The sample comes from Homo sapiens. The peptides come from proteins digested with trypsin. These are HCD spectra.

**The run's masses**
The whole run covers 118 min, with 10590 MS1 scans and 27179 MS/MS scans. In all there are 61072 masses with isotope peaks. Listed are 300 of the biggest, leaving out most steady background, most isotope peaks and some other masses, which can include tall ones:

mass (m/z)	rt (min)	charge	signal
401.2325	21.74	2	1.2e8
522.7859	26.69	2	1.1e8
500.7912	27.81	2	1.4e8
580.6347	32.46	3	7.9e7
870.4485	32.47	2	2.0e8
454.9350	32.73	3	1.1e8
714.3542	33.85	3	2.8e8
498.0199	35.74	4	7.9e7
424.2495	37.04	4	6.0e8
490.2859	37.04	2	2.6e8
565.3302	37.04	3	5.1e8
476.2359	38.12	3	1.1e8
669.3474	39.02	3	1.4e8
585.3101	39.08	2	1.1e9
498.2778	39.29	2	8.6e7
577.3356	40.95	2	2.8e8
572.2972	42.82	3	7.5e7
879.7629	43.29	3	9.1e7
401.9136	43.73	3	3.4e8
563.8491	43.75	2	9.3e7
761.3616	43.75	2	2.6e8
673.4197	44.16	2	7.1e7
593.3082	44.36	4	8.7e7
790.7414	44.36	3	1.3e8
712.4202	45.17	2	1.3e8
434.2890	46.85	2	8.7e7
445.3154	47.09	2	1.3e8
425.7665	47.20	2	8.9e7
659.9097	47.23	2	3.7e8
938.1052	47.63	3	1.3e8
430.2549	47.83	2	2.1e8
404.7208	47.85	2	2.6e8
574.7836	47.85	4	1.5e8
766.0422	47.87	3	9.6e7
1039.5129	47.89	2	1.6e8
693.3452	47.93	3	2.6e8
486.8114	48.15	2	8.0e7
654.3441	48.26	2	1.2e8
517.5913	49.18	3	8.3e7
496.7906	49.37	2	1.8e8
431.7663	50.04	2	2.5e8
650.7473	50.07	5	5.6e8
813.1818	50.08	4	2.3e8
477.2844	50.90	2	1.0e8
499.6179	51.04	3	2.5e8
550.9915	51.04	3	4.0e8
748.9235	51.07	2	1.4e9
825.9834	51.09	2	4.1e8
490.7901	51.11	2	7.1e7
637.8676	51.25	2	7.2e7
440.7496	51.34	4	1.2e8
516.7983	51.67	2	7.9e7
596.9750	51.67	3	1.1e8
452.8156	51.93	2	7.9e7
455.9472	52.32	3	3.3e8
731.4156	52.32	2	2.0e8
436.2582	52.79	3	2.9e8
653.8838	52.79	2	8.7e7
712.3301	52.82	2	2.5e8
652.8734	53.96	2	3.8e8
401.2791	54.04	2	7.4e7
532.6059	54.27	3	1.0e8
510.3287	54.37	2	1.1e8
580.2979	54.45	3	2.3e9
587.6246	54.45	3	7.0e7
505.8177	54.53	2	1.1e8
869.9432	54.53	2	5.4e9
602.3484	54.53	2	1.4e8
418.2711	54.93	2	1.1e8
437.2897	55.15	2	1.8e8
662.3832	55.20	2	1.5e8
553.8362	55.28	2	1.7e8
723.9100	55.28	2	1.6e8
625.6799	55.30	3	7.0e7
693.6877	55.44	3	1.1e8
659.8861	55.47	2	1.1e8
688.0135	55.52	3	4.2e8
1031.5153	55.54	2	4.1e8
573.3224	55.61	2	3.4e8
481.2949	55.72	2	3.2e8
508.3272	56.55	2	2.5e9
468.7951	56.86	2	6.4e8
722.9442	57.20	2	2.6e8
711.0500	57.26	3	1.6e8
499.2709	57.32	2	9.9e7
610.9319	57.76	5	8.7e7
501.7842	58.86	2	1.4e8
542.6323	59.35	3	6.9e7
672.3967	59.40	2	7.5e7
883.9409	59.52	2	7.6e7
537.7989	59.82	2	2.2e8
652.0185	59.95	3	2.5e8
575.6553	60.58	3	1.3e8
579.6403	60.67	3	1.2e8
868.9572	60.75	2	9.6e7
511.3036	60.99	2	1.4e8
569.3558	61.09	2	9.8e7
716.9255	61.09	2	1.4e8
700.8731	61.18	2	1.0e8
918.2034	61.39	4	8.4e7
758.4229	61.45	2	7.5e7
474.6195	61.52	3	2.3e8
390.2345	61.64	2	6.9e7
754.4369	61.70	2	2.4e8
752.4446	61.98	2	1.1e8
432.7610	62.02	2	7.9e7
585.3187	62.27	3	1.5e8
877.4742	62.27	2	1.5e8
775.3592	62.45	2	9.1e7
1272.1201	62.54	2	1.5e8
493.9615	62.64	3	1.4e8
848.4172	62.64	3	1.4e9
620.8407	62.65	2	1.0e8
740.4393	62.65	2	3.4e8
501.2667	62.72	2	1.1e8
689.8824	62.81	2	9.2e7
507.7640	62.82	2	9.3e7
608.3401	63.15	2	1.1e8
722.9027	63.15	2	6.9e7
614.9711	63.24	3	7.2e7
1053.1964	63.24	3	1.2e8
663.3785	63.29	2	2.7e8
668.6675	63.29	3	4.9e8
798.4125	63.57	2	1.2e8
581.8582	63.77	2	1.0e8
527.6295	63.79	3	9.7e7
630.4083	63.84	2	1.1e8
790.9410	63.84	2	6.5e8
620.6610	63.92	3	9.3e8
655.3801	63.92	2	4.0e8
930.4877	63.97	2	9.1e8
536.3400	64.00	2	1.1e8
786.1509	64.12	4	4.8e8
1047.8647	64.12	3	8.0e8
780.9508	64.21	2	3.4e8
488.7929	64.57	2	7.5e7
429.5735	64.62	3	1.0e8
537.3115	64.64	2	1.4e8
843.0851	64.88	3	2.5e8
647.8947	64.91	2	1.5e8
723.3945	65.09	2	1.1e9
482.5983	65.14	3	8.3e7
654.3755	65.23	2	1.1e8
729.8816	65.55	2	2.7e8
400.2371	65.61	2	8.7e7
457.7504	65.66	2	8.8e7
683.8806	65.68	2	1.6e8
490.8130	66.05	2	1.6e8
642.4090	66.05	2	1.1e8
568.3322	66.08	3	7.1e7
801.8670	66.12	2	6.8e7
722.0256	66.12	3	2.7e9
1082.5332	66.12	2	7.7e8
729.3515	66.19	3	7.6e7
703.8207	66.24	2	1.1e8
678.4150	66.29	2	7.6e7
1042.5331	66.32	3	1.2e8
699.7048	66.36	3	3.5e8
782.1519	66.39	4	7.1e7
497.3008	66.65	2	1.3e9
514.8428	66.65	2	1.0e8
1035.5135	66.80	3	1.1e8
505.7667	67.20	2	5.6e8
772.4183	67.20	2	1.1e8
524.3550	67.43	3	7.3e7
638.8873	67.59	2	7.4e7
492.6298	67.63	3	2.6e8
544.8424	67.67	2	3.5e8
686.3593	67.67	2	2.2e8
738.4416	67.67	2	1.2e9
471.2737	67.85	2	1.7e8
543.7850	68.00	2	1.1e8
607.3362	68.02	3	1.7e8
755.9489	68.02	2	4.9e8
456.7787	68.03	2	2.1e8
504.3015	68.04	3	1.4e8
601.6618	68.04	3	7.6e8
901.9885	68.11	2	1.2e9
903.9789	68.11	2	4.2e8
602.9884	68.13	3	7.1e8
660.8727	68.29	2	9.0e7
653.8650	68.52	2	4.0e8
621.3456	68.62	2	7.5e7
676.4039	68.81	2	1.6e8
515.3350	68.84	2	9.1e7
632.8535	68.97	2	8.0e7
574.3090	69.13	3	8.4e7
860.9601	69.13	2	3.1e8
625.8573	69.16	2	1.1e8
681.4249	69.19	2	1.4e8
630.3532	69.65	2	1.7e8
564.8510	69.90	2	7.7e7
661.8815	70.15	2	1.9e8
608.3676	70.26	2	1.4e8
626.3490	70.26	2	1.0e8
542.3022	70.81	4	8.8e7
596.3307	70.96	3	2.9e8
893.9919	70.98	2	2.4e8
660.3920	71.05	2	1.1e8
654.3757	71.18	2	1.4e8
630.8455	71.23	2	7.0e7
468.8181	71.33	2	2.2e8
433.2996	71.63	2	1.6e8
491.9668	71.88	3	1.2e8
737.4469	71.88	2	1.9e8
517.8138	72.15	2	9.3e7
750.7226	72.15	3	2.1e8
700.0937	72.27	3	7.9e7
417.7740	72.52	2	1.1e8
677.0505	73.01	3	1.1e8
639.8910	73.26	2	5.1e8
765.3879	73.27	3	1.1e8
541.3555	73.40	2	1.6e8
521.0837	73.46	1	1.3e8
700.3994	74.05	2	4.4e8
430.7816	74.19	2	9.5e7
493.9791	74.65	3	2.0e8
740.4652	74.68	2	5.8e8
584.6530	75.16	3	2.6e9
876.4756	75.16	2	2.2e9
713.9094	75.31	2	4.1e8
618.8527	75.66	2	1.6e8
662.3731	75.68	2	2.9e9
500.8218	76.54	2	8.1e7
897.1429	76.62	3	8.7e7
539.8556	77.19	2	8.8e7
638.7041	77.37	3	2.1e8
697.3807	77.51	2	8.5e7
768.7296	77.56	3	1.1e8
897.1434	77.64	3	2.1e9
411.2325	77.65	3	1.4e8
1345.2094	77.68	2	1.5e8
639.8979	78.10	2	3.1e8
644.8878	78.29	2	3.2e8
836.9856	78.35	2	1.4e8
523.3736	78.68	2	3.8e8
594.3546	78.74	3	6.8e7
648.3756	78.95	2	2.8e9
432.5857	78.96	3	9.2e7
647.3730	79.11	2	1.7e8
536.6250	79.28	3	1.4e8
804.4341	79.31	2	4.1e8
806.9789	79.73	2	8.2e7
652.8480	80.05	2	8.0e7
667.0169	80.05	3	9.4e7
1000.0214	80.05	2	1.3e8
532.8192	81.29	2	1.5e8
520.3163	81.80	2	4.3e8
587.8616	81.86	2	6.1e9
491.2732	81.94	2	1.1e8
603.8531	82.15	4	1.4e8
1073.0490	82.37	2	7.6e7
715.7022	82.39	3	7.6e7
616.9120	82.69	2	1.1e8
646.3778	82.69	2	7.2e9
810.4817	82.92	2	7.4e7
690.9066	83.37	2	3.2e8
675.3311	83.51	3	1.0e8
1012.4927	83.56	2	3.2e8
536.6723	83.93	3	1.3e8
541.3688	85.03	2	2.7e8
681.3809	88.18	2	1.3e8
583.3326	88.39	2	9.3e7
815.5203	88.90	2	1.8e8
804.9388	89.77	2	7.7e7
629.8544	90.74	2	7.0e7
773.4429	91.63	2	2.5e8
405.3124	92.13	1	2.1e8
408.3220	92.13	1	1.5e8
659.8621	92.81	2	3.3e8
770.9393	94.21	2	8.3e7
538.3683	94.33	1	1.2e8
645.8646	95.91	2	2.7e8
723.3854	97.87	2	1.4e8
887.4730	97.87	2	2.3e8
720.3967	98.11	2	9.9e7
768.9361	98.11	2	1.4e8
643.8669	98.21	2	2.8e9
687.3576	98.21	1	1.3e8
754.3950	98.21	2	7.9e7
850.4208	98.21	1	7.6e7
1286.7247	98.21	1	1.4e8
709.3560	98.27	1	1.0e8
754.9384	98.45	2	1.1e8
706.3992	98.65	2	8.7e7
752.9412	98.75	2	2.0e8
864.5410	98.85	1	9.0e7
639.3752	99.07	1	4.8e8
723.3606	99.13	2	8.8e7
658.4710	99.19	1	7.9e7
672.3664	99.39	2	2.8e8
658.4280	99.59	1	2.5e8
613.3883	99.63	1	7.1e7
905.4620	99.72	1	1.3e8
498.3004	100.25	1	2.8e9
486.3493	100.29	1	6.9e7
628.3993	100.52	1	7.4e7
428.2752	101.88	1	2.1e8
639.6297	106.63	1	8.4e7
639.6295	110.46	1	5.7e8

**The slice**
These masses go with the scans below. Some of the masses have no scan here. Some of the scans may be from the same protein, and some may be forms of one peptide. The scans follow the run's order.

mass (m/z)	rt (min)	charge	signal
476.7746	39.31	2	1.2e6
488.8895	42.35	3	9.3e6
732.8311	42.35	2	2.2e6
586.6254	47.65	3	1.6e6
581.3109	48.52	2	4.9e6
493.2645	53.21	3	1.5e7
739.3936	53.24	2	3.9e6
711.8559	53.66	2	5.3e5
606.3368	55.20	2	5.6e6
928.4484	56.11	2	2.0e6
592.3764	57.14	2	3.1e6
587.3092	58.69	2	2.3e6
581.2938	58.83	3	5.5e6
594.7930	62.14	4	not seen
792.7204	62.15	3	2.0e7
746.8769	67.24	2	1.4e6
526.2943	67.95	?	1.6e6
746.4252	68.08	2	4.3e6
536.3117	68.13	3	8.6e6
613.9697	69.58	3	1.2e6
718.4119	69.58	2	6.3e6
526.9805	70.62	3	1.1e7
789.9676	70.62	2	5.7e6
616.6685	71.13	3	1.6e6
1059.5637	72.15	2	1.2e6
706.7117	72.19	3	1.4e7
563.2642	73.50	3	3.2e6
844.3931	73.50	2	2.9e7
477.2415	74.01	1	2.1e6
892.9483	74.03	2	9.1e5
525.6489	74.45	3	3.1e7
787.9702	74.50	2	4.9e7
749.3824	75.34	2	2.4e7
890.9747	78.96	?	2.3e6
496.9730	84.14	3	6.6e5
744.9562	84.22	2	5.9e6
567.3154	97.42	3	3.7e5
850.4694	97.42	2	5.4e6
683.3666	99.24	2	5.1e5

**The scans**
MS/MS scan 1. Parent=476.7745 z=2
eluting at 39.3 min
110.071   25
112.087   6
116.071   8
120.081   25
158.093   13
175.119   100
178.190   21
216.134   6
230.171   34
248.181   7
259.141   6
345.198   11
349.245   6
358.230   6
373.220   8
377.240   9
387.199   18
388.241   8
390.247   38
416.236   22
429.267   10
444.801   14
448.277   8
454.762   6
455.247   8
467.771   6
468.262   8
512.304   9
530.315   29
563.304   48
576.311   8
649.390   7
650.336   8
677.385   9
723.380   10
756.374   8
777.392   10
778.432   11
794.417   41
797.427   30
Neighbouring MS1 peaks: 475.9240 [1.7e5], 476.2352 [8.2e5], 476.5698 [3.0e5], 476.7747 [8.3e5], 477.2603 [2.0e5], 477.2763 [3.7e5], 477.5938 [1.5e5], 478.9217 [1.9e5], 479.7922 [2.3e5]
Candidate peptides:
#1 [+229.1629]-GAATFTR	probable, 95%
Assignments: R-NH3 immonium = 112.09, F immonium = 120.08, y1-NH3 = 158.09, y1 = 175.12, intact tag = 230.17, y2-NH3 = 259.14, b2 = 358.23, b3 = 429.27, p-H2O^2 = 467.77, p-NH3^2 = 468.26, b4-H2O = 512.30, b4 = 530.32, a5 = 649.39, b5 = 677.39, b6 = 778.43

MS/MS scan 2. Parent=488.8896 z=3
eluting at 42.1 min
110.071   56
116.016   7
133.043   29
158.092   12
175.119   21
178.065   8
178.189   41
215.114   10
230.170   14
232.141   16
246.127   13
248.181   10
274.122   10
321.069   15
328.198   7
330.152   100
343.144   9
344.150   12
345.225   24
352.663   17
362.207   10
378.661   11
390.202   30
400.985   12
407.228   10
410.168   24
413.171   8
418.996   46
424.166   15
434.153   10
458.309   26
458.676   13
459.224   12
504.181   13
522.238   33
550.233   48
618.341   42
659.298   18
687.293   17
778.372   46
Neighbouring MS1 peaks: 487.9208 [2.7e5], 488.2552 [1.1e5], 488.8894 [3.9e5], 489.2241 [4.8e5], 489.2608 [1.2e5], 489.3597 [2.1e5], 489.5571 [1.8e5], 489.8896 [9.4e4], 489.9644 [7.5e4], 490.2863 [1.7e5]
Candidate peptides:
#1 [+229.1629]-C[+57.0215]C[+57.0215]HC[+57.0215]C[+57.0215]LLGR	secure, 99%
Assignments: H immonium = 110.07, C(cam) immonium = 133.04, y1-NH3 = 158.09, y1 = 175.12, y2-NH3 = 215.11, intact tag = 230.17, y2 = 232.14, C[+57.0215]L-CO internal = 246.13, C[+57.0215]L internal = 274.12, C[+57.0215]C[+57.0215] internal = 321.07, y3-NH3 = 328.20, b3^2 = 344.15, y3 = 345.23, a1 = 362.21, b1 = 390.20, b4^2 = 424.17, C[+57.0215]C[+57.0215]L internal = 434.15, y4 = 458.31, b5^2 = 504.18, a2 = 522.24, b2 = 550.23, y5 = 618.34, a3 = 659.30, b3 = 687.29, y6 = 778.37

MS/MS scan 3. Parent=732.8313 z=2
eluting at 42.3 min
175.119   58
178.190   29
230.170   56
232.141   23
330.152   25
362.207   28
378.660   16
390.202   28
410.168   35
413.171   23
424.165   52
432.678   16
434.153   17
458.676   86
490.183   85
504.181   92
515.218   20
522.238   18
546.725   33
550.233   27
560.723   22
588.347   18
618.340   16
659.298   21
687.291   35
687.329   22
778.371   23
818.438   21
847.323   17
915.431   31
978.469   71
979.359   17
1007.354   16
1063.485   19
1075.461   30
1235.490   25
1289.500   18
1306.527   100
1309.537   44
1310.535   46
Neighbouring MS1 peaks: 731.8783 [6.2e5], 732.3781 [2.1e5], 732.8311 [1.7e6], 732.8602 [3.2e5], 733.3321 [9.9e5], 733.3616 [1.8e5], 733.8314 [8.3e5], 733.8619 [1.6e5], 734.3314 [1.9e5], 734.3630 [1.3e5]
The same neutral mass as scan 2, in a different charge state and at about the same time. Recurring here: scan 2's b2, b3, b4^2, b5^2, y1, y2, y5 and y6.
Candidate peptides:
#1 [+229.1629]-C[+57.0215]C[+57.0215]HC[+57.0215]C[+57.0215]LLGR	secure, 99%
Assignments: y1 = 175.12, intact tag = 230.17, y2 = 232.14, a1 = 362.21, b1 = 390.20, b4^2 = 424.17, C[+57.0215]C[+57.0215]L internal = 434.15, b5^2 = 504.18, a2 = 522.24, b2 = 550.23, b6^2 = 560.72, y5 = 618.34, a3 = 659.30, b3 = 687.29, y6 = 778.37, b4 = 847.32, y7 = 915.43, a5 = 979.36, b5 = 1007.35, y8 = 1075.46

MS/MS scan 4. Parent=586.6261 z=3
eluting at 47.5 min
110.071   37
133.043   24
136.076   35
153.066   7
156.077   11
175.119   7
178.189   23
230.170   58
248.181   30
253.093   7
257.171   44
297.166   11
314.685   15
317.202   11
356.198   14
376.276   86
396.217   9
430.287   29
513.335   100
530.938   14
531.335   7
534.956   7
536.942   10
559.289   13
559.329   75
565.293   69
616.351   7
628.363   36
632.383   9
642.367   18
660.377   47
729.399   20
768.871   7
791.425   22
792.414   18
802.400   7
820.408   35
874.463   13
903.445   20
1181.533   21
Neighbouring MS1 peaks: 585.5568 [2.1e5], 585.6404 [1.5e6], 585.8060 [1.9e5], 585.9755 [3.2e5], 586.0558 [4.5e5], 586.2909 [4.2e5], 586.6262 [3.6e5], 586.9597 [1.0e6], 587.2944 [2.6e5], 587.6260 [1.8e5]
Candidate peptides:
#1 [+229.1629]-SLETC[+57.0215]M[+15.9949]YDHK[+229.1629]	secure, 99%
Assignments: H immonium = 110.07, C(cam) immonium = 133.04, Y immonium = 136.08, intact tag = 230.17, DH internal = 253.09, y2^2 = 257.17, y3^2 = 314.69, b1 = 317.20, y1 = 376.28, y4^2 = 396.22, b2 = 430.29, y2 = 513.34, a3 = 531.34, b3 = 559.33, p-CH4SO^3 = 565.29, y3 = 628.36, a4 = 632.38, b4-H2O = 642.37, b4 = 660.38, y4 = 791.43, a5 = 792.41, b5-H2O = 802.40, b5 = 820.41, y5-CH4SO = 874.46, b6-CH4SO = 903.45, y7-H2O = 1181.53

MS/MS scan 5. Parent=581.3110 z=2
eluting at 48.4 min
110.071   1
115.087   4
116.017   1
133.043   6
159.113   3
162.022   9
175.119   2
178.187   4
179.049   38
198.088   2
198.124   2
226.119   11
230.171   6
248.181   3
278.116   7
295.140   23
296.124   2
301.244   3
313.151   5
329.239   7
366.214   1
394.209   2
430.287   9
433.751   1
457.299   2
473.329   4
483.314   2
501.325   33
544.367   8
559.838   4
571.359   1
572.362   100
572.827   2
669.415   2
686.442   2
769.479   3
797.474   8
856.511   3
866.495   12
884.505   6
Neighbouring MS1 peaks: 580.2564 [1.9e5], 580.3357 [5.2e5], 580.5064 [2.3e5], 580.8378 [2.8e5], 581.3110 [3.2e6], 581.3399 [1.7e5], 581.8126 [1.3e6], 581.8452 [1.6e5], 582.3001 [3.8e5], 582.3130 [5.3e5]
Candidate peptides:
#1 [+229.1629]-VTAAPQSVC[+57.0215]	secure, 99%
Assignments: C(cam) immonium = 133.04, y1 = 179.05, PQ-CO internal = 198.12, PQ internal = 226.12, intact tag = 230.17, y2 = 278.12, PQS-H2O internal = 295.14, a1 = 301.24, PQS internal = 313.15, b1 = 329.24, b2 = 430.29, a3 = 473.33, b3-H2O = 483.31, b3 = 501.33, a4 = 544.37, b4 = 572.36, b5 = 669.42, a6 = 769.48, b6 = 797.47, a7 = 856.51, b7-H2O = 866.50, b7 = 884.51

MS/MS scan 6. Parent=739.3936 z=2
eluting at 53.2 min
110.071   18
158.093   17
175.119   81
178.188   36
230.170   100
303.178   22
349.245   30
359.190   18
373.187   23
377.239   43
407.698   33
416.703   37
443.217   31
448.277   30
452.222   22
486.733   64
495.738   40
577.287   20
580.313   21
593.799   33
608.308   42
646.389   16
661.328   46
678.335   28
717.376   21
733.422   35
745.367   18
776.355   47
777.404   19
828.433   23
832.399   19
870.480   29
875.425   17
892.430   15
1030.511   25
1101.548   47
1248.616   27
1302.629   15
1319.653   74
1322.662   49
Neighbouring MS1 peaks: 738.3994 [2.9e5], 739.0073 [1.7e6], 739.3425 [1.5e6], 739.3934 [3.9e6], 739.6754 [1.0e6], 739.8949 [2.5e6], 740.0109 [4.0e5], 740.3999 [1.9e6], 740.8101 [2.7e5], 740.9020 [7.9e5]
Candidate peptides:
#1 [+229.1629]-FAC[+57.0215]HSASLTVR	secure, 99%
Assignments: H immonium = 110.07, y1-NH3 = 158.09, y1 = 175.12, intact tag = 230.17, a1 = 349.25, b1 = 377.24, b5-H2O^2 = 407.70, b5^2 = 416.70, b6-H2O^2 = 443.22, b2 = 448.28, b6^2 = 452.22, b7-H2O^2 = 486.73, b7^2 = 495.74, a3 = 580.31, b9-H2O^2 = 593.80, b3 = 608.31, y6 = 646.39, a4 = 717.38, y7 = 733.42, b4 = 745.37, b5 = 832.40, y8 = 870.48, y9 = 1030.51, y10 = 1101.55

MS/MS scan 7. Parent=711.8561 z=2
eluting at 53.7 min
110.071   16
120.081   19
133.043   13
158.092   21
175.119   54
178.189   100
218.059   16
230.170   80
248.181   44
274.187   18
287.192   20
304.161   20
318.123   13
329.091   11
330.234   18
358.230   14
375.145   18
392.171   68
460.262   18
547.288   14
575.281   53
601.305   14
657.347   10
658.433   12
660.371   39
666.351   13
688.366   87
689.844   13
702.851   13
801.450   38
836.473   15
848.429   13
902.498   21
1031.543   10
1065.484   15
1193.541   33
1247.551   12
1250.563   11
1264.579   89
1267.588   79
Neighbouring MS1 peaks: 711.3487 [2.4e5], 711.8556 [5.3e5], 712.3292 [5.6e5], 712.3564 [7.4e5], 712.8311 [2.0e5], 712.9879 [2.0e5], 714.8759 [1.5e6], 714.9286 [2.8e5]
Candidate peptides:
#1 [+229.1629]-GAGC[+57.0215]LITEGC[+57.0215]R	secure, 99%
Assignments: C(cam) immonium = 133.04, y1-NH3 = 158.09, y1 = 175.12, GC[+57.0215] internal = 218.06, intact tag = 230.17, b1 = 287.19, y2-NH3 = 318.12, a2 = 330.23, b2 = 358.23, y3-NH3 = 375.15, y3 = 392.17, a4 = 547.29, b4 = 575.28, a5 = 660.37, b5 = 688.37, p-H2O^2 = 702.85, b6 = 801.45, y7 = 848.43, b7 = 902.50, b8 = 1031.54, y9 = 1065.48

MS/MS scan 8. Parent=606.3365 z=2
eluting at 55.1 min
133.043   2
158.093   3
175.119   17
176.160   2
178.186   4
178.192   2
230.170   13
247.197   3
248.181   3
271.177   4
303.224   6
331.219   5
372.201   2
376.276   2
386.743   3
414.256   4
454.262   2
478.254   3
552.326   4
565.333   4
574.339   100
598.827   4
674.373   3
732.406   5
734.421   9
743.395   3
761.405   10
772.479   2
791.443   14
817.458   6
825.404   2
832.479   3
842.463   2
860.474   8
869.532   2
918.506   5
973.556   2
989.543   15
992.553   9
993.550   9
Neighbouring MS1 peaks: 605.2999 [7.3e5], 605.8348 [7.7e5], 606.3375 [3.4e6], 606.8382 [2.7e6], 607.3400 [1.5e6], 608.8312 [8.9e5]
Candidate peptides:
#1 [+229.1629]-TM[+15.9949]PYSVIR	secure, 99%
Assignments: y1-NH3 = 158.09, y1 = 175.12, intact tag = 230.17, y2-NH3 = 271.18, a1 = 303.22, b1 = 331.22, b2-CH4SO = 414.26, b2 = 478.25, p-CH4SO^2 = 574.34, b4-CH4SO = 674.37, y6 = 734.42, b5-CH4SO = 761.41, y7-CH4SO = 817.46, b5 = 825.40, b6-CH4SO = 860.47, b7-CH4SO = 973.56

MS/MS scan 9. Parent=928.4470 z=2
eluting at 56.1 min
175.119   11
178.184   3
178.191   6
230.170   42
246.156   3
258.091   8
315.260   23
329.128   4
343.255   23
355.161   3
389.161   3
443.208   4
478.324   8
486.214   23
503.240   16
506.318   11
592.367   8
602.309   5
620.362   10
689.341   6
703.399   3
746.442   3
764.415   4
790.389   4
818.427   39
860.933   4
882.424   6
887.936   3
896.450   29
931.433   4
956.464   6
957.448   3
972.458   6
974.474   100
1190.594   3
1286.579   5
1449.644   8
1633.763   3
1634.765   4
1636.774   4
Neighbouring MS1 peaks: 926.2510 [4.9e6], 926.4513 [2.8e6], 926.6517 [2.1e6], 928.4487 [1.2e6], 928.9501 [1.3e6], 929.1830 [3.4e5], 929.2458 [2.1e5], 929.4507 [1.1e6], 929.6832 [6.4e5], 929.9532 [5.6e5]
Candidate peptides:
#1 [+229.1629]-IYNM[+15.9949]DPSTSVPC[+57.0215]AR	secure, 99%
Assignments: y1 = 175.12, intact tag = 230.17, y2 = 246.16, PC[+57.0215] internal = 258.09, a1 = 315.26, PC[+57.0215]A internal = 329.13, b1 = 343.26, y3-NH3 = 389.16, a2 = 478.32, y4-NH3 = 486.21, y4 = 503.24, b2 = 506.32, a3 = 592.37, y5 = 602.31, b3 = 620.36, y6 = 689.34, b4-CH4SO = 703.40, y7 = 790.39, b5-CH4SO = 818.43, b5 = 882.42, p-CH4SO^2 = 896.45, y9-H2O = 956.46, y9-NH3 = 957.45, y9 = 974.47, b9-CH4SO = 1190.59, y12-CH4SO = 1286.58, y13-CH4SO = 1449.64

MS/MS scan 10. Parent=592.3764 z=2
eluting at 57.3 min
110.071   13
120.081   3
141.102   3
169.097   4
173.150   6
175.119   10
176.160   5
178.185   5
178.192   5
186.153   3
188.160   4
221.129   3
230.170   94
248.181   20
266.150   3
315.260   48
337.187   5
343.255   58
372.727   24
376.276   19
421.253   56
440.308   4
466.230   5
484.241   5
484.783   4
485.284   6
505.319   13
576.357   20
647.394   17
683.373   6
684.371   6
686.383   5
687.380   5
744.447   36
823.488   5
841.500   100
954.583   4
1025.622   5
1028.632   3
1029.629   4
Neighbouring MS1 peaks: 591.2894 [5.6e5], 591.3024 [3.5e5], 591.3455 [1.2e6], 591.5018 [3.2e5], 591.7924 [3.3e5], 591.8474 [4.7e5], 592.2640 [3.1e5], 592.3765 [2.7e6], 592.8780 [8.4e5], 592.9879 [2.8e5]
Candidate peptides:
#1 [+229.1629]-LPPAAEK[+229.1629]	secure, 99%
Assignments: PA-CO internal = 141.10, PA internal = 169.10, intact tag = 230.17, PPA internal = 266.15, a1 = 315.26, PPAA internal = 337.19, b1 = 343.26, y5^2 = 372.73, y1 = 376.28, y6^2 = 421.25, b2 = 440.31, PPAAE internal = 466.23, y2 = 505.32, y3 = 576.36, y4 = 647.39, y5 = 744.45, y6-H2O = 823.49, y6 = 841.50

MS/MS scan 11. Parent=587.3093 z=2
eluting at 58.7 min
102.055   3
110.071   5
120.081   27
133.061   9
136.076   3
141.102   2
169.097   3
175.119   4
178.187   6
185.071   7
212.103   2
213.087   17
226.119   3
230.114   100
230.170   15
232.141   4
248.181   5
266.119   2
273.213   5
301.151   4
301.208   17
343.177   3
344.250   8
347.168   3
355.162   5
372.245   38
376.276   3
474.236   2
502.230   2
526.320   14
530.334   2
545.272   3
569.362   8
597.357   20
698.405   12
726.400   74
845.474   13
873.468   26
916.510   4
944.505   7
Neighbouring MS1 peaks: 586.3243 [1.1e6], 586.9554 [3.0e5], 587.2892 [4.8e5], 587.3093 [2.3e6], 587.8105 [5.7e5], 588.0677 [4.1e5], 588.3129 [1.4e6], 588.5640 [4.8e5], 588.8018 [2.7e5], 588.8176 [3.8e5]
Candidate peptides:
#1 [+229.1629]-AAPGAEFAPN	secure, 99%
Assignments: E immonium = 102.06, F immonium = 120.08, y1 = 133.06, AP-CO internal = 141.10, AP internal = 169.10, y2-H2O = 212.10, y2-NH3 = 213.09, APG internal = 226.12, y2 = 230.11, intact tag = 230.17, a1 = 273.21, y3 = 301.15, b1 = 301.21, a2 = 344.25, PGAE internal = 355.16, b2 = 372.25, PGAEF internal = 502.23, b4 = 526.32, a5 = 569.36, b5 = 597.36, a6 = 698.41, b6 = 726.40, a7 = 845.47, b7 = 873.47, a8 = 916.51, b8 = 944.51

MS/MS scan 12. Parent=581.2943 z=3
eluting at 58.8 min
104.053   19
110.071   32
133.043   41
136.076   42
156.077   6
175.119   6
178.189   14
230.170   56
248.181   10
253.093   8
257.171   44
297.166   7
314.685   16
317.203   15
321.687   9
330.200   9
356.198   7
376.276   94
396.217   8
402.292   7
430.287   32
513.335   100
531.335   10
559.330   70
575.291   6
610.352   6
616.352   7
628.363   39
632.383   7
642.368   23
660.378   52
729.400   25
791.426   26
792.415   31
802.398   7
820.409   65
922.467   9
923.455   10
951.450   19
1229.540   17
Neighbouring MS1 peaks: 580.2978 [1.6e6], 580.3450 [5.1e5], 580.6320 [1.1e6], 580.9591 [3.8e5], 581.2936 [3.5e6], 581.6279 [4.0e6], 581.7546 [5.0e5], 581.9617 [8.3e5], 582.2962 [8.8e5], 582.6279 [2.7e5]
Relative to scan 4, the neutral mass is about 16.00 Da lighter. Shared peaks include that scan's b5, y1, y2, y2^2, y3, y3^2, y4 and y4^2.
Candidate peptides:
#1 [+229.1629]-SLETC[+57.0215]MYDHK[+229.1629]	secure, 99%
Assignments: M immonium = 104.05, H immonium = 110.07, C(cam) immonium = 133.04, Y immonium = 136.08, intact tag = 230.17, DH internal = 253.09, y2^2 = 257.17, y3^2 = 314.69, b1 = 317.20, y1 = 376.28, y4^2 = 396.22, a2 = 402.29, b2 = 430.29, y2 = 513.34, a3 = 531.34, b3 = 559.33, p-H2O^3 = 575.29, y3-H2O = 610.35, y3 = 628.36, a4 = 632.38, b4-H2O = 642.37, b4 = 660.38, y4 = 791.43, a5 = 792.42, b5-H2O = 802.40, b5 = 820.41, y5 = 922.47, a6 = 923.46, b6 = 951.45, b8 = 1229.54

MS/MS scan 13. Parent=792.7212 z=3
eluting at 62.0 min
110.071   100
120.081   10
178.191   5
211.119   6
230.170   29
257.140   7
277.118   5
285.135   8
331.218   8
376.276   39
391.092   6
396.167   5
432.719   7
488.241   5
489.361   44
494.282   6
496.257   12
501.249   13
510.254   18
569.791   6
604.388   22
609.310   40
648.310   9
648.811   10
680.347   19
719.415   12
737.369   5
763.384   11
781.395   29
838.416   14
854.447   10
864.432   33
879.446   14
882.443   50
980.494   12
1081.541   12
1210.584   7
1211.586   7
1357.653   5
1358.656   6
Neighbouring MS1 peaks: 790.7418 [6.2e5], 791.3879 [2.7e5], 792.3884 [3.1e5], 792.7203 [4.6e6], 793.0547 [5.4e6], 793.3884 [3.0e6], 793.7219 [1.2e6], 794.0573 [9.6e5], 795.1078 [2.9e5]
Candidate peptides:
#1 [+229.1629]-TYDATTHFETTC[+57.0215]DDIK[+229.1629]	secure, 99%
Assignments: H immonium = 110.07, F immonium = 120.08, intact tag = 230.17, HF-CO internal = 257.14, FE internal = 277.12, HF internal = 285.14, b1 = 331.22, y1 = 376.28, C[+57.0215]DD internal = 391.09, y2 = 489.36, b2 = 494.28, b7-H2O^2 = 501.25, b7^2 = 510.25, y3 = 604.39, b3 = 609.31, b9^2 = 648.31, b9^2 isotope = 648.81, b4 = 680.35, y4 = 719.42, b5-H2O = 763.38, b5 = 781.40, a6 = 854.45, b6-H2O = 864.43, y5 = 879.45, b6 = 882.44, y6 = 980.49, y7 = 1081.54, y8 = 1210.58, y8 isotope = 1211.59, y9 = 1357.65, y9 isotope = 1358.66

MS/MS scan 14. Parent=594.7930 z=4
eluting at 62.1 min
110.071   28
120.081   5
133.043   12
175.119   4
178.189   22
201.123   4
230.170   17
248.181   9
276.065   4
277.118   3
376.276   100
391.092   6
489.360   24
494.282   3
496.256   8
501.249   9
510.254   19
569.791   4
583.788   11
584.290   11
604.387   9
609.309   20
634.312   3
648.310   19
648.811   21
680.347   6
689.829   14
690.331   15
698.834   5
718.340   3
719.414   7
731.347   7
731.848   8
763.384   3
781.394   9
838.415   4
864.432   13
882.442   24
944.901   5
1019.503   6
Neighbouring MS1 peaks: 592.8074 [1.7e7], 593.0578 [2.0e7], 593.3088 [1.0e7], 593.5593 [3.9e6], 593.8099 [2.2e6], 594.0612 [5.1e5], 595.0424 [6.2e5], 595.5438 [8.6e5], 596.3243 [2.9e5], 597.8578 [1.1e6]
Same neutral mass as scan 13, at another charge and at about the same time. Shared peaks include scan 13's b5, b6, b7^2, b9^2, y1, y2, y3 and y4.
Candidate peptides:
#1 [+229.1629]-TYDATTHFETTC[+57.0215]DDIK[+229.1629]	secure, 99%
Assignments: H immonium = 110.07, F immonium = 120.08, C(cam) immonium = 133.04, intact tag = 230.17, C[+57.0215]D internal = 276.07, FE internal = 277.12, y1 = 376.28, C[+57.0215]DD internal = 391.09, y2 = 489.36, b2 = 494.28, b7-H2O^2 = 501.25, b7^2 = 510.25, b8^2 = 583.79, b8^2 isotope = 584.29, y3 = 604.39, b3 = 609.31, b9^2 = 648.31, b9^2 isotope = 648.81, b4 = 680.35, b10-H2O^2 = 689.83, b10-H2O^2 isotope = 690.33, b10^2 = 698.83, y4 = 719.41, b5-H2O = 763.38, b5 = 781.39, b6-H2O = 864.43, b6 = 882.44, b7 = 1019.50

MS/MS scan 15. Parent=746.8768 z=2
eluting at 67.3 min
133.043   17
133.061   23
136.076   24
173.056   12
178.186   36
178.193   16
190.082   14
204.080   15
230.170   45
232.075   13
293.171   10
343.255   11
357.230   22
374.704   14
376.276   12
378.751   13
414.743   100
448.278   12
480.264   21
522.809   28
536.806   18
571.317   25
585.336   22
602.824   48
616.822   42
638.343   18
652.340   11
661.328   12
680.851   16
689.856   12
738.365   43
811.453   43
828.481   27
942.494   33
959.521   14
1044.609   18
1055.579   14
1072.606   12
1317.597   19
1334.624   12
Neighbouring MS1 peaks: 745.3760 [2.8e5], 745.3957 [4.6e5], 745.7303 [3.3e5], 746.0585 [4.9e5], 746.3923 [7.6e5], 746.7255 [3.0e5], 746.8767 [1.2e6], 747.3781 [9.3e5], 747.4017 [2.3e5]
Candidate peptides:
#1 [+229.1629]-IVRDDMLC[+57.0215]AGN	secure, 99%
Assignments: C(cam) immonium = 133.04, y1 = 133.06, y2-NH3 = 173.06, y2 = 190.08, C[+57.0215]A-CO internal = 204.08, intact tag = 230.17, C[+57.0215]A internal = 232.08, b1 = 343.26, b5^2 = 414.74, b6^2 = 480.26, b7^2 = 536.81, b8^2 = 616.82, b9^2 = 652.34, b10^2 = 680.85, p-NH3^2 = 738.37, b5-NH3 = 811.45, b5 = 828.48, b6-NH3 = 942.49, b6 = 959.52, a7 = 1044.61, b7-NH3 = 1055.58, b7 = 1072.61

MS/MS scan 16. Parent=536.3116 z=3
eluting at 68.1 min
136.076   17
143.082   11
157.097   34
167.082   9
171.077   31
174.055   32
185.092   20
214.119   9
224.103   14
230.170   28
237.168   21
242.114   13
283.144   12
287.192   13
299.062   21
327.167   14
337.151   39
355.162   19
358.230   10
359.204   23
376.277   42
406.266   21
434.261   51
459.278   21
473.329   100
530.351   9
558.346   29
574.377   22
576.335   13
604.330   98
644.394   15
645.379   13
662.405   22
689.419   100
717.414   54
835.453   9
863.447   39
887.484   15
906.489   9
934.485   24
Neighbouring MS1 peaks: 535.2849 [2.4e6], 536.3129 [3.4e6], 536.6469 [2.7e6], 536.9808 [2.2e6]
Candidate peptides:
#1 [+229.1629]-QTVSW[+31.9898]AVTPK[+229.1629]	probable, 90%
Assignments: intact tag = 230.17, y2^2 = 237.17, b1 = 358.23, y1 = 376.28, b2 = 459.28, y2 = 473.33, a3 = 530.35, b3 = 558.35, y3 = 574.38, b4 = 645.38, a5 = 835.45, b5 = 863.45, a6 = 906.49, b6 = 934.49

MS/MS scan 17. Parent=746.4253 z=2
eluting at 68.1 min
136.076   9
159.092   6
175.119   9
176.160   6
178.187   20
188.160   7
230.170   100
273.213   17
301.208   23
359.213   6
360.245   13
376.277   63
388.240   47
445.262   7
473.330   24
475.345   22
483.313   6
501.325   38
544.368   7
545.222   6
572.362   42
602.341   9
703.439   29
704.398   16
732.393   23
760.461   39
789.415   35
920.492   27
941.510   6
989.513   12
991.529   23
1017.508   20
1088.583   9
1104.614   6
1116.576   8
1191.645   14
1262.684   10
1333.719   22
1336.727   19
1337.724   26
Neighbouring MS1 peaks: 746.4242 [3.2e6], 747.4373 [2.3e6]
Candidate peptides:
#1 [+229.1629]-ASLAC[+57.0215]GPMVK[+229.1629]	secure, 99%
Assignments: intact tag = 230.17, a1 = 273.21, b1 = 301.21, a2 = 360.25, y1 = 376.28, b2 = 388.24, a3 = 473.33, y2 = 475.35, b3-H2O = 483.31, b3 = 501.33, a4 = 544.37, b4 = 572.36, y4 = 703.44, a5 = 704.40, b5 = 732.39, y5 = 760.46, b6 = 789.42, y6 = 920.49, a8 = 989.51, y7 = 991.53, b8 = 1017.51, a9 = 1088.58, y8 = 1104.61, b9 = 1116.58, y9 = 1191.65

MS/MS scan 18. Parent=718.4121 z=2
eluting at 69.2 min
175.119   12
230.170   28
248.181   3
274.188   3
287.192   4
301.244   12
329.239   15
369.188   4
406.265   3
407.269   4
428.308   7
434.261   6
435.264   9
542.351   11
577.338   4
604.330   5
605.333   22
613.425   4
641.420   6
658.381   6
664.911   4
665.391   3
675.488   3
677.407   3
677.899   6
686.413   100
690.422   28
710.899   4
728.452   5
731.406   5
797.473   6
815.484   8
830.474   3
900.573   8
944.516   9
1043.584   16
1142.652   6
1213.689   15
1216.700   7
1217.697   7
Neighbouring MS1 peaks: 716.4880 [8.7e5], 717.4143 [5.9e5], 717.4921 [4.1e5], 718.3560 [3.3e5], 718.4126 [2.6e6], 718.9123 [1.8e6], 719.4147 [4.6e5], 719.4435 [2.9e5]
Candidate peptides:
#1 [+229.1629]-VVNVSSIM[+15.9949]SVR	secure, 99%
Assignments: y1 = 175.12, intact tag = 230.17, y2 = 274.19, a1 = 301.24, b1 = 329.24, b2 = 428.31, b3 = 542.35, a4 = 613.43, b4 = 641.42, p-CH4SO^2 = 686.41, b5 = 728.45, y7-CH4SO = 731.41, b6-H2O = 797.47, b6 = 815.48, y8-CH4SO = 830.47, y9-CH4SO = 944.52, y10-CH4SO = 1043.58

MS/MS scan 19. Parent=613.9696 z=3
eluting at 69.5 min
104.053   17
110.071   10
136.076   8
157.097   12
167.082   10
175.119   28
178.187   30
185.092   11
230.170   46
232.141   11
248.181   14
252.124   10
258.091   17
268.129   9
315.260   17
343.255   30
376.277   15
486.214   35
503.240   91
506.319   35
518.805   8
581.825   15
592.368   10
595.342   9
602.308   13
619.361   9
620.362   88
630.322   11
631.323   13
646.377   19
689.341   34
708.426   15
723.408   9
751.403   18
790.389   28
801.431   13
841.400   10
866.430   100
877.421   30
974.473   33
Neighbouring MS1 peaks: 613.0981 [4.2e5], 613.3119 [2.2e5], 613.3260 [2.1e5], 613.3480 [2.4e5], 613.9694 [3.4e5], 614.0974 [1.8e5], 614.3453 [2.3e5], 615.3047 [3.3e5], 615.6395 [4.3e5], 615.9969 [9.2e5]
Compared with scan 9, this peptide measures about 15.99 Da lighter. Shared peaks include scan 9's b2, b3, y1, y4, y5, y6, y7 and y9. Moved by the same mass: scan 9's b5 to 866.43.
Candidate peptides:
#1 [+229.1629]-IYNMDPSTSVPC[+57.0215]AR	secure, 99%
Assignments: M immonium = 104.05, Y immonium = 136.08, PS-CO internal = 157.10, PS-H2O internal = 167.08, y1 = 175.12, PS internal = 185.09, intact tag = 230.17, y4^2 = 252.12, PC[+57.0215] internal = 258.09, a1 = 315.26, b1 = 343.26, y4-NH3 = 486.21, y4 = 503.24, b2 = 506.32, a3 = 592.37, y5 = 602.31, b3 = 620.36, y6 = 689.34, a4 = 723.41, b4 = 751.40, y7 = 790.39, b5 = 866.43, y8 = 877.42, y9 = 974.47

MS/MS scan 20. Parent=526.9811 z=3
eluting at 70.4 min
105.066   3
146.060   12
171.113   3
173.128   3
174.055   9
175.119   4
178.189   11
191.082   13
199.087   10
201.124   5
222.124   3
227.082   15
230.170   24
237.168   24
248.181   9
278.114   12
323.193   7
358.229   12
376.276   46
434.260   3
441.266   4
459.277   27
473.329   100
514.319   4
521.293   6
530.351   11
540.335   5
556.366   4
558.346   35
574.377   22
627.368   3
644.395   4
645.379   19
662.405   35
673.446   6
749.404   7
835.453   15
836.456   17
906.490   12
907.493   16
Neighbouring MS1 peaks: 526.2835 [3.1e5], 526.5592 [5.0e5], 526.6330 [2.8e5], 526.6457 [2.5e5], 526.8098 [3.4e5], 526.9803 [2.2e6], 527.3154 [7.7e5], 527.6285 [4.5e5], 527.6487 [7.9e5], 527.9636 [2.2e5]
Against scan 16, the neutral mass is about 27.99 Da lighter. The peaks in common include that scan's b1, b2, b3, b4, y1, y2, y2^2 and y3. Shifted by that mass: that scan's b5 to 835.45, b6 to 906.49.
Candidate peptides:
#1 [+229.1629]-QTVSW[+3.9949]AVTPK[+229.1629]	probable, 90%
Assignments: AV internal = 171.11, TV-CO internal = 173.13, TV internal = 201.12, intact tag = 230.17, y2^2 = 237.17, SW[+3.9949] internal = 278.11, b1 = 358.23, y1 = 376.28, b2-H2O = 441.27, b2 = 459.28, y2 = 473.33, a3 = 530.35, b3-H2O = 540.34, y3-H2O = 556.37, b3 = 558.35, y3 = 574.38, b4-H2O = 627.37, b4 = 645.38, y4 = 673.45, b5 = 835.45, b6 = 906.49

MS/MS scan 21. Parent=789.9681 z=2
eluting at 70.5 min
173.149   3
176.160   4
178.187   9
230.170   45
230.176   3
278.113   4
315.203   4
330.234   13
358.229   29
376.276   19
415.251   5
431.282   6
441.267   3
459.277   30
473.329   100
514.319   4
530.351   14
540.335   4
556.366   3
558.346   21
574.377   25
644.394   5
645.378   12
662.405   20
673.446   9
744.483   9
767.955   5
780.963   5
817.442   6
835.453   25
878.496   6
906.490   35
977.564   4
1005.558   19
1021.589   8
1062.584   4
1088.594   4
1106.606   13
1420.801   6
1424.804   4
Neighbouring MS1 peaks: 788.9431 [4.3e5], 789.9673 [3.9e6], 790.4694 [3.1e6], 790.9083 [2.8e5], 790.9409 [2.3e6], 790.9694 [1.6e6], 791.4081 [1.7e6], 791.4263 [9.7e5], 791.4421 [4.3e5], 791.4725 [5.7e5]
Same neutral mass as scan 20, at another charge and at about the same time. Shared peaks include that scan's b3, b4, b5, b6, y1, y2, y3 and y4.
Candidate peptides:
#1 [+229.1629]-QTVSW[+3.9949]AVTPK[+229.1629]	probable, 90%
Assignments: intact tag = 230.17, SW[+3.9949] internal = 278.11, a1 = 330.23, b1 = 358.23, y1 = 376.28, a2 = 431.28, b2-H2O = 441.27, b2 = 459.28, y2 = 473.33, a3 = 530.35, b3-H2O = 540.34, y3-H2O = 556.37, b3 = 558.35, y3 = 574.38, b4 = 645.38, y4 = 673.45, y5 = 744.48, p-H2O^2 = 780.96, b5-H2O = 817.44, b5 = 835.45, a6 = 878.50, b6 = 906.49, a7 = 977.56, b7 = 1005.56, y7 = 1021.59, b8-H2O = 1088.59, b8 = 1106.61

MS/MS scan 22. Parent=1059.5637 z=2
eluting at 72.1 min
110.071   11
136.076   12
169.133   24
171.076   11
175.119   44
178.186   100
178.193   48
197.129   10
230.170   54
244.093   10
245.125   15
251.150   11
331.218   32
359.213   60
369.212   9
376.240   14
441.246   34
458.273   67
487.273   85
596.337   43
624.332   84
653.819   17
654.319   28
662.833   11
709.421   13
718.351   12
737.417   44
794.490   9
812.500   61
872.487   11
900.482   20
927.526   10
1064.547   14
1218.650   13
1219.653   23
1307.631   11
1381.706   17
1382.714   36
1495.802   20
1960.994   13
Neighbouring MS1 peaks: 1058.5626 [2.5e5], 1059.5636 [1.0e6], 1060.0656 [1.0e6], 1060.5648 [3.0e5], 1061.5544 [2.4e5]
Candidate peptides:
#1 [+229.1629]-EQHLYYQDQLLPVSR	secure, 99%
Assignments: H immonium = 110.07, Y immonium = 136.08, PV-CO internal = 169.13, y1 = 175.12, PV internal = 197.13, intact tag = 230.17, QD internal = 244.09, y2-NH3 = 245.13, HL internal = 251.15, a1 = 331.22, b1 = 359.21, y4-NH3 = 441.25, y4 = 458.27, b2 = 487.27, a3 = 596.34, b3 = 624.33, b8^2 = 653.82, a4 = 709.42, b4 = 737.42, y7-H2O = 794.49, y7 = 812.50, a5 = 872.49, b5 = 900.48, y8 = 927.53, y10 = 1218.65, y11 = 1381.71

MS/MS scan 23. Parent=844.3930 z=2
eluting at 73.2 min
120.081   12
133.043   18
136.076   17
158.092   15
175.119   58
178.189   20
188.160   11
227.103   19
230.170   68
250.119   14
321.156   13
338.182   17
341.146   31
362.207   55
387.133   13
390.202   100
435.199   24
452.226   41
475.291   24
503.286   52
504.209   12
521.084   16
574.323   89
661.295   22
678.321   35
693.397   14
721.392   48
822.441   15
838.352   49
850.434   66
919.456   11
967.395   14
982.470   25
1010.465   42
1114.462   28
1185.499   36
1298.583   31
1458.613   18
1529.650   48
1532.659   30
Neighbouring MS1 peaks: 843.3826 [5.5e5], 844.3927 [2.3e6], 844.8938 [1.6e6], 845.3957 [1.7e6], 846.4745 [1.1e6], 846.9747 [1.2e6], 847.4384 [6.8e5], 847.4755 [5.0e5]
Candidate peptides:
#1 [+229.1629]-C[+57.0215]LAFEC[+57.0215]PENYR	secure, 99%
Assignments: F immonium = 120.08, C(cam) immonium = 133.04, Y immonium = 136.08, y1-NH3 = 158.09, y1 = 175.12, PE internal = 227.10, intact tag = 230.17, y2-NH3 = 321.16, y2 = 338.18, PEN internal = 341.15, a1 = 362.21, EC[+57.0215]P internal = 387.13, b1 = 390.20, y3-NH3 = 435.20, y3 = 452.23, a2 = 475.29, b2 = 503.29, PENY internal = 504.21, b3 = 574.32, y5-NH3 = 661.30, y5 = 678.32, a4 = 693.40, b4 = 721.39, a5 = 822.44, y6 = 838.35, b5 = 850.43, y7 = 967.40, a6 = 982.47, b6 = 1010.47, y8 = 1114.46, y9 = 1185.50, y10 = 1298.58

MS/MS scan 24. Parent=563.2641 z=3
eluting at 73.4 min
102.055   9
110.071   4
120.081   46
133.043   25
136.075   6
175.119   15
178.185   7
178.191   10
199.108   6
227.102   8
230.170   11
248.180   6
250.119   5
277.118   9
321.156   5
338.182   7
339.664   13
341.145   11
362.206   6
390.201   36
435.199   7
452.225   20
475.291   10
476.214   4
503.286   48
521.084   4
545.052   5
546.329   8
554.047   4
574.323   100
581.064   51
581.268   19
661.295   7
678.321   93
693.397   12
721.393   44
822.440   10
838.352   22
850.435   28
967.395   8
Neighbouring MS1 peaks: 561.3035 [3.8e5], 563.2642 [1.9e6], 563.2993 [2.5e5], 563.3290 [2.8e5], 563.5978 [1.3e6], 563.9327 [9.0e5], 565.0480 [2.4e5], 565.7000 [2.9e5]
Same neutral mass as scan 23, at another charge and at about the same time. Shared peaks include scan 23's b4, b5, y1, y2, y3, y5, y6 and y7.
Candidate peptides:
#1 [+229.1629]-C[+57.0215]LAFEC[+57.0215]PENYR	secure, 99%
Assignments: E immonium = 102.06, F immonium = 120.08, C(cam) immonium = 133.04, Y immonium = 136.08, y1 = 175.12, PE-CO internal = 199.11, PE internal = 227.10, intact tag = 230.17, FE internal = 277.12, y2-NH3 = 321.16, y2 = 338.18, y5^2 = 339.66, PEN internal = 341.15, a1 = 362.21, b1 = 390.20, y3-NH3 = 435.20, y3 = 452.23, a2 = 475.29, b2 = 503.29, a3 = 546.33, b3 = 574.32, y4 = 581.27, y5-NH3 = 661.30, y5 = 678.32, a4 = 693.40, b4 = 721.39, a5 = 822.44, y6 = 838.35, b5 = 850.44, y7 = 967.40

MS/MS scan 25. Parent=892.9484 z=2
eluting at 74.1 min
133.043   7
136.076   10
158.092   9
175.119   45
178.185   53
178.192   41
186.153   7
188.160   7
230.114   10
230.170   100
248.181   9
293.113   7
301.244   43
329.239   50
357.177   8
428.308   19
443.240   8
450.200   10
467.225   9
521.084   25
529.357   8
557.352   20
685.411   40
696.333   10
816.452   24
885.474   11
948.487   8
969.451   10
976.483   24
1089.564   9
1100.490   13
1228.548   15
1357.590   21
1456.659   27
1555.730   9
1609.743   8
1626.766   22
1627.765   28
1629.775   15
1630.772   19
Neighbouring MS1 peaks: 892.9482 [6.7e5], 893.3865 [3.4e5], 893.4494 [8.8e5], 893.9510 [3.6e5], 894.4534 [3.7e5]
Candidate peptides:
#1 [+229.1629]-VVEQMC[+57.0215]ITQYER	secure, 99%
Assignments: C(cam) immonium = 133.04, Y immonium = 136.08, y1-NH3 = 158.09, y1 = 175.12, TQ internal = 230.11, intact tag = 230.17, YE internal = 293.11, a1 = 301.24, b1 = 329.24, VEQ internal = 357.18, b2 = 428.31, y3-NH3 = 450.20, y3 = 467.23, a3 = 529.36, b3 = 557.35, b4 = 685.41, y5 = 696.33, b5 = 816.45, a6 = 948.49, y7 = 969.45, b6 = 976.48, b7 = 1089.56, y8 = 1100.49, y9 = 1228.55, y10 = 1357.59, y11 = 1456.66

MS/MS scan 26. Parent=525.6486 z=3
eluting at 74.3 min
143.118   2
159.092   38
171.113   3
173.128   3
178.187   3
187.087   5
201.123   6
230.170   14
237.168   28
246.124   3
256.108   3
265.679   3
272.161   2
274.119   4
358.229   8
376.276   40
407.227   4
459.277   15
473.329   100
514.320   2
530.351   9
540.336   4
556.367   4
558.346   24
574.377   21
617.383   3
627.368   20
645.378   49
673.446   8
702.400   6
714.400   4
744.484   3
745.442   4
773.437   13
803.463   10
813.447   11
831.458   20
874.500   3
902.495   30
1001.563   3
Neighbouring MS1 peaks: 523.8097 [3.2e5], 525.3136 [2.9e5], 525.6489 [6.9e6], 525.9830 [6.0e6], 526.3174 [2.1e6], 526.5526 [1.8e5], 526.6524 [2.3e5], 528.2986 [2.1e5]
Compared with scan 20, the neutral mass is about 4.00 Da lighter. Recurring here: scan 20's b2, b3, b4, y1, y2, y2^2, y3 and y4. Moved by the same mass: scan 20's b5 to 831.46, b6 to 902.50.
Candidate peptides:
#1 [+229.1629]-QTVSWAVTPK[+229.1629]	secure, 99%
Assignments: AV-CO internal = 143.12, W immonium = 159.09, AV internal = 171.11, TV-CO internal = 173.13, TV internal = 201.12, intact tag = 230.17, y2^2 = 237.17, SW-CO internal = 246.12, SW-H2O internal = 256.11, AVT internal = 272.16, SW internal = 274.12, b1 = 358.23, y1 = 376.28, b2 = 459.28, y2 = 473.33, a3 = 530.35, b3-H2O = 540.34, y3-H2O = 556.37, b3 = 558.35, y3 = 574.38, a4 = 617.38, b4-H2O = 627.37, b4 = 645.38, y4 = 673.45, y5 = 744.48, a5 = 803.46, b5-H2O = 813.45, b5 = 831.46, a6 = 874.50, b6 = 902.50, b7 = 1001.56

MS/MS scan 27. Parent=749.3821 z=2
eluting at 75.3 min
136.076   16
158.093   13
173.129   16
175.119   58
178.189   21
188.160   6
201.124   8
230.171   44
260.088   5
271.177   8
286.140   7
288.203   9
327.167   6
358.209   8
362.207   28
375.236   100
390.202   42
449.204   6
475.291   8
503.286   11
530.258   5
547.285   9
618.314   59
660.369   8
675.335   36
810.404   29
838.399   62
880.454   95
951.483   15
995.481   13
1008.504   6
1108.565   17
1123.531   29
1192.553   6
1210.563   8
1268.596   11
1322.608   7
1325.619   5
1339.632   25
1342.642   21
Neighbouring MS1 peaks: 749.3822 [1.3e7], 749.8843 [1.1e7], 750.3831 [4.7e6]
Candidate peptides:
#1 [+229.1629]-C[+57.0215]LDGYIGDSIR	secure, 99%
Assignments: Y immonium = 136.08, y1-NH3 = 158.09, SI-CO internal = 173.13, y1 = 175.12, SI internal = 201.12, intact tag = 230.17, GDS internal = 260.09, y2-NH3 = 271.18, LDG internal = 286.14, y2 = 288.20, y3-NH3 = 358.21, a1 = 362.21, y3 = 375.24, b1 = 390.20, LDGY internal = 449.20, a2 = 475.29, b2 = 503.29, y5-NH3 = 530.26, y5 = 547.29, b3 = 618.31, y6 = 660.37, b4 = 675.34, a5 = 810.40, b5 = 838.40, y8 = 880.45, b6 = 951.48, y9 = 995.48, b7 = 1008.50, y10 = 1108.57, b8 = 1123.53, b9-H2O = 1192.55, b9 = 1210.56

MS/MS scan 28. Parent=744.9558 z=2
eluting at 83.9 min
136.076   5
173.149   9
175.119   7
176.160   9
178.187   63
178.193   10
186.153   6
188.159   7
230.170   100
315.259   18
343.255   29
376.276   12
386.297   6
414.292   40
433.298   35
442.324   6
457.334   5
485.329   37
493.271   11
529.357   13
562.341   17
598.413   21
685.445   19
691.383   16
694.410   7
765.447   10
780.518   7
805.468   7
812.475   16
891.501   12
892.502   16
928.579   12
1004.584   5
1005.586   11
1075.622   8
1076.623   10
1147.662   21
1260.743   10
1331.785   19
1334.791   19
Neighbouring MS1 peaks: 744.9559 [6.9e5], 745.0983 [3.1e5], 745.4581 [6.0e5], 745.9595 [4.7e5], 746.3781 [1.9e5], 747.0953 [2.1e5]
Candidate peptides:
#1 [+229.1629]-LAALSIEEGK[+229.1629]	secure, 99%
Assignments: intact tag = 230.17, a1 = 315.26, b1 = 343.26, y1 = 376.28, a2 = 386.30, b2 = 414.29, y2 = 433.30, a3 = 457.33, b3 = 485.33, y3 = 562.34, b4 = 598.41, b5 = 685.45, y4 = 691.38, b6-H2O = 780.52, y6 = 891.50, y7 = 1004.58, y8 = 1075.62

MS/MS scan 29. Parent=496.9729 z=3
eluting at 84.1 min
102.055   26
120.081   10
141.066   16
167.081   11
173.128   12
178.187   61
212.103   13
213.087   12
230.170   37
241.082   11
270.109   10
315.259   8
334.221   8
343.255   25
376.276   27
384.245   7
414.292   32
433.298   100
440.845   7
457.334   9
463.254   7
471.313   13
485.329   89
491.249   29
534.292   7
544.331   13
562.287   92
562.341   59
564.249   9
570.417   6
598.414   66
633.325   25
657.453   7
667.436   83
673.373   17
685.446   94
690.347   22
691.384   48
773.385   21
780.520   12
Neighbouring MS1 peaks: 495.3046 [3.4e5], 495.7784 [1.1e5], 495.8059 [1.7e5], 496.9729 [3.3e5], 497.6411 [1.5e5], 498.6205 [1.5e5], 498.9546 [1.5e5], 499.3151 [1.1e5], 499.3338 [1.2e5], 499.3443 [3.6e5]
Same neutral mass as scan 28, in a different charge state and at about the same time. The peaks in common include that scan's b2, b3, b4, b5, y1, y2, y3 and y4.
Candidate peptides:
#1 [+229.1629]-LAALSIEEGK[+229.1629]	secure, 99%
Assignments: E immonium = 102.06, intact tag = 230.17, a1 = 315.26, b1 = 343.26, y1 = 376.28, b2 = 414.29, y2 = 433.30, a3 = 457.33, b3 = 485.33, y3-H2O = 544.33, y3 = 562.34, a4 = 570.42, b4 = 598.41, a5 = 657.45, b5-H2O = 667.44, y4-H2O = 673.37, b5 = 685.45, y4 = 691.38, b6-H2O = 780.52

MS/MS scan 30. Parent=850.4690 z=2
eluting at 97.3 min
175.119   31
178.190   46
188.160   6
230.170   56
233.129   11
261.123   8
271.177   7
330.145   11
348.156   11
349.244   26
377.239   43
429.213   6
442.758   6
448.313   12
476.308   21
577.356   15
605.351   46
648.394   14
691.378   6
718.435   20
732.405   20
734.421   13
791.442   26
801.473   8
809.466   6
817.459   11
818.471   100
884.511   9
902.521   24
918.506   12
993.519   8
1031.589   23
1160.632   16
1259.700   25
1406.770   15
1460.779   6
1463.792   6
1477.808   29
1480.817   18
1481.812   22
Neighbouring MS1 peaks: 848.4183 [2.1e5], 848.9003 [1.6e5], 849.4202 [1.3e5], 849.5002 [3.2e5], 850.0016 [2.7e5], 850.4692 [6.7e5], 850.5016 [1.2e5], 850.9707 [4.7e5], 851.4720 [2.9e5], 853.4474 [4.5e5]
Candidate peptides:
#1 [+229.1629]-FVELTM[+15.9949]PYSVIR	secure, 98%
Assignments: y1 = 175.12, intact tag = 230.17, y2-NH3 = 271.18, PYS-H2O internal = 330.15, PYS internal = 348.16, a1 = 349.24, b1 = 377.24, a2 = 448.31, b2 = 476.31, a3 = 577.36, b3 = 605.35, b4 = 718.44, y6 = 734.42, b5-H2O = 801.47, y7-CH4SO = 817.46, p-CH4SO^2 = 818.47, b6-CH4SO = 902.52, y8-CH4SO = 918.51, y9-CH4SO = 1031.59, y10-CH4SO = 1160.63, y11-CH4SO = 1259.70

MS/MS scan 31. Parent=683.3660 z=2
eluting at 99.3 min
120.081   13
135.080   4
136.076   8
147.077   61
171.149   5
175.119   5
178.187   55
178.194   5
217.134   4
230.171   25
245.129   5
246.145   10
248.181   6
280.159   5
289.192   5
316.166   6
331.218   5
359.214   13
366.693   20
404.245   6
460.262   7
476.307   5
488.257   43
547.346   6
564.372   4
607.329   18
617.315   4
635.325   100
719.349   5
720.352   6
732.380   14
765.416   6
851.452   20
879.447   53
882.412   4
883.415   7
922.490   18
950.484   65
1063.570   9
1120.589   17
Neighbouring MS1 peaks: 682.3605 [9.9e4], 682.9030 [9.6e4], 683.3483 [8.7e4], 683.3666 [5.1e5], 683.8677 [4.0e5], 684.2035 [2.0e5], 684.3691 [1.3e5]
Candidate peptides:
#1 [+229.1629]-EEFPFALGVQ	secure, 99%
Assignments: F immonium = 120.08, y1 = 147.08, FP-CO internal = 217.13, intact tag = 230.17, FP internal = 245.13, y2 = 246.15, PFA internal = 316.17, a1 = 331.22, b1 = 359.21, a2 = 460.26, b2 = 488.26, a3 = 607.33, b3-H2O = 617.32, b3 = 635.33, b4 = 732.38, a5 = 851.45, b5 = 879.45, a6 = 922.49, b6 = 950.48, b7 = 1063.57, b8 = 1120.59

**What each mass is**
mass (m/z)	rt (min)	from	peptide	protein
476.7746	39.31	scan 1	[+229.1629]-GAATFTR	A2M (or a close relative)
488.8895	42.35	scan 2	[+229.1629]-C[+57.0215]C[+57.0215]HC[+57.0215]C[+57.0215]LLGR	FBLN1
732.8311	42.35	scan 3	[+229.1629]-C[+57.0215]C[+57.0215]HC[+57.0215]C[+57.0215]LLGR	FBLN1
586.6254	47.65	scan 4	[+229.1629]-SLETC[+57.0215]M[+15.9949]YDHK[+229.1629]	DYNC1H1
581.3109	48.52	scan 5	[+229.1629]-VTAAPQSVC[+57.0215]	A2M
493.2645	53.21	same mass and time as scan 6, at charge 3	[+229.1629]-FAC[+57.0215]HSASLTVR	NONO
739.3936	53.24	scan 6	[+229.1629]-FAC[+57.0215]HSASLTVR	NONO
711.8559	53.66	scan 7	[+229.1629]-GAGC[+57.0215]LITEGC[+57.0215]R	SDHA
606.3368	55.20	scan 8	[+229.1629]-TM[+15.9949]PYSVIR	A2M (or a close relative)
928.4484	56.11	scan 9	[+229.1629]-IYNM[+15.9949]DPSTSVPC[+57.0215]AR	LAMA4
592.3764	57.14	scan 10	[+229.1629]-LPPAAEK[+229.1629]	LAMA4
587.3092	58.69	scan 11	[+229.1629]-AAPGAEFAPN	NONO
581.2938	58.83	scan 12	[+229.1629]-SLETC[+57.0215]MYDHK[+229.1629]	DYNC1H1
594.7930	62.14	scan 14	[+229.1629]-TYDATTHFETTC[+57.0215]DDIK[+229.1629]	GDI2
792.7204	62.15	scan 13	[+229.1629]-TYDATTHFETTC[+57.0215]DDIK[+229.1629]	GDI2
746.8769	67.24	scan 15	[+229.1629]-IVRDDMLC[+57.0215]AGN	TPSB2 (or a close relative)
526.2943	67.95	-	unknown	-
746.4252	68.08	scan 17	[+229.1629]-ASLAC[+57.0215]GPMVK[+229.1629]	DYNC1H1
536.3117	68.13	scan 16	[+229.1629]-QTVSW[+31.9898]AVTPK[+229.1629]	A2M
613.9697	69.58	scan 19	[+229.1629]-IYNMDPSTSVPC[+57.0215]AR	LAMA4
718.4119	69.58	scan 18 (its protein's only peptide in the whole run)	[+229.1629]-VVNVSSIM[+15.9949]SVR	CBR1 (rests on one peptide)
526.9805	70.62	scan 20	[+229.1629]-QTVSW[+3.9949]AVTPK[+229.1629]	A2M
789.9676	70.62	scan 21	[+229.1629]-QTVSW[+3.9949]AVTPK[+229.1629]	A2M
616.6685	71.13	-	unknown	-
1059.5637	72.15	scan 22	[+229.1629]-EQHLYYQDQLLPVSR	TPSB2 (or a close relative)
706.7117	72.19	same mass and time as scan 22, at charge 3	[+229.1629]-EQHLYYQDQLLPVSR	TPSB2 (or a close relative)
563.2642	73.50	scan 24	[+229.1629]-C[+57.0215]LAFEC[+57.0215]PENYR	FBLN1
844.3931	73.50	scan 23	[+229.1629]-C[+57.0215]LAFEC[+57.0215]PENYR	FBLN1
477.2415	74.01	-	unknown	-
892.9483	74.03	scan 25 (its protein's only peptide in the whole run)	[+229.1629]-VVEQMC[+57.0215]ITQYER	PRNP (rests on one peptide)
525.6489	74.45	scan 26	[+229.1629]-QTVSWAVTPK[+229.1629]	A2M
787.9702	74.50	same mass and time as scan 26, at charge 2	[+229.1629]-QTVSWAVTPK[+229.1629]	A2M
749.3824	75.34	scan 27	[+229.1629]-C[+57.0215]LDGYIGDSIR	LAMA4
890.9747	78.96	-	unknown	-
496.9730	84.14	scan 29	[+229.1629]-LAALSIEEGK[+229.1629]	LAMA4
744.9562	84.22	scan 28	[+229.1629]-LAALSIEEGK[+229.1629]	LAMA4
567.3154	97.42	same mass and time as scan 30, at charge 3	[+229.1629]-FVELTM[+15.9949]PYSVIR	A2M (or a close relative)
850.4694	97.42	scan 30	[+229.1629]-FVELTM[+15.9949]PYSVIR	A2M (or a close relative)
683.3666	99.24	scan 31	[+229.1629]-EEFPFALGVQ	A2M

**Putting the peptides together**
- Scans 1, 5, 8, 16, 20, 21, 26, 30 and 31: 6 peptides of Alpha-2-macroglobulin (A2M, P01023). These scans cover residues 587-595, 793-804, 854-863, 1265-1271 and 1337-1346 of its 1474 residues. 3 of the peptides could also come from a close relative.
- Scans 2, 3, 23 and 24: 2 peptides of Fibulin-1 (FBLN1, P23142). These scans cover residues 109-117 and 551-561 of its 703 residues.
- Scans 4, 12 and 17: 2 peptides of Cytoplasmic dynein 1 heavy chain 1 (DYNC1H1, Q14204). These scans cover residues 863-872 and 3385-3394 of its 4646 residues.
- Scans 6 and 11: 2 peptides of Non-POU domain-containing octamer-binding protein (NONO, Q15233). These scans cover residues 143-153 and 457-466 of its 471 residues.
- Scans 9, 10, 19, 27, 28 and 29: 4 peptides of Laminin subunit alpha-4 (LAMA4, Q16363). These scans cover residues 60-66, 113-123, 286-295 and 1024-1037 of its 1823 residues.
- Scans 15 and 22: 2 peptides of Tryptase beta-2 (TPSB2, P20231). These scans cover residues 92-106 and 204-214 of its 275 residues. Each could also come from a close relative.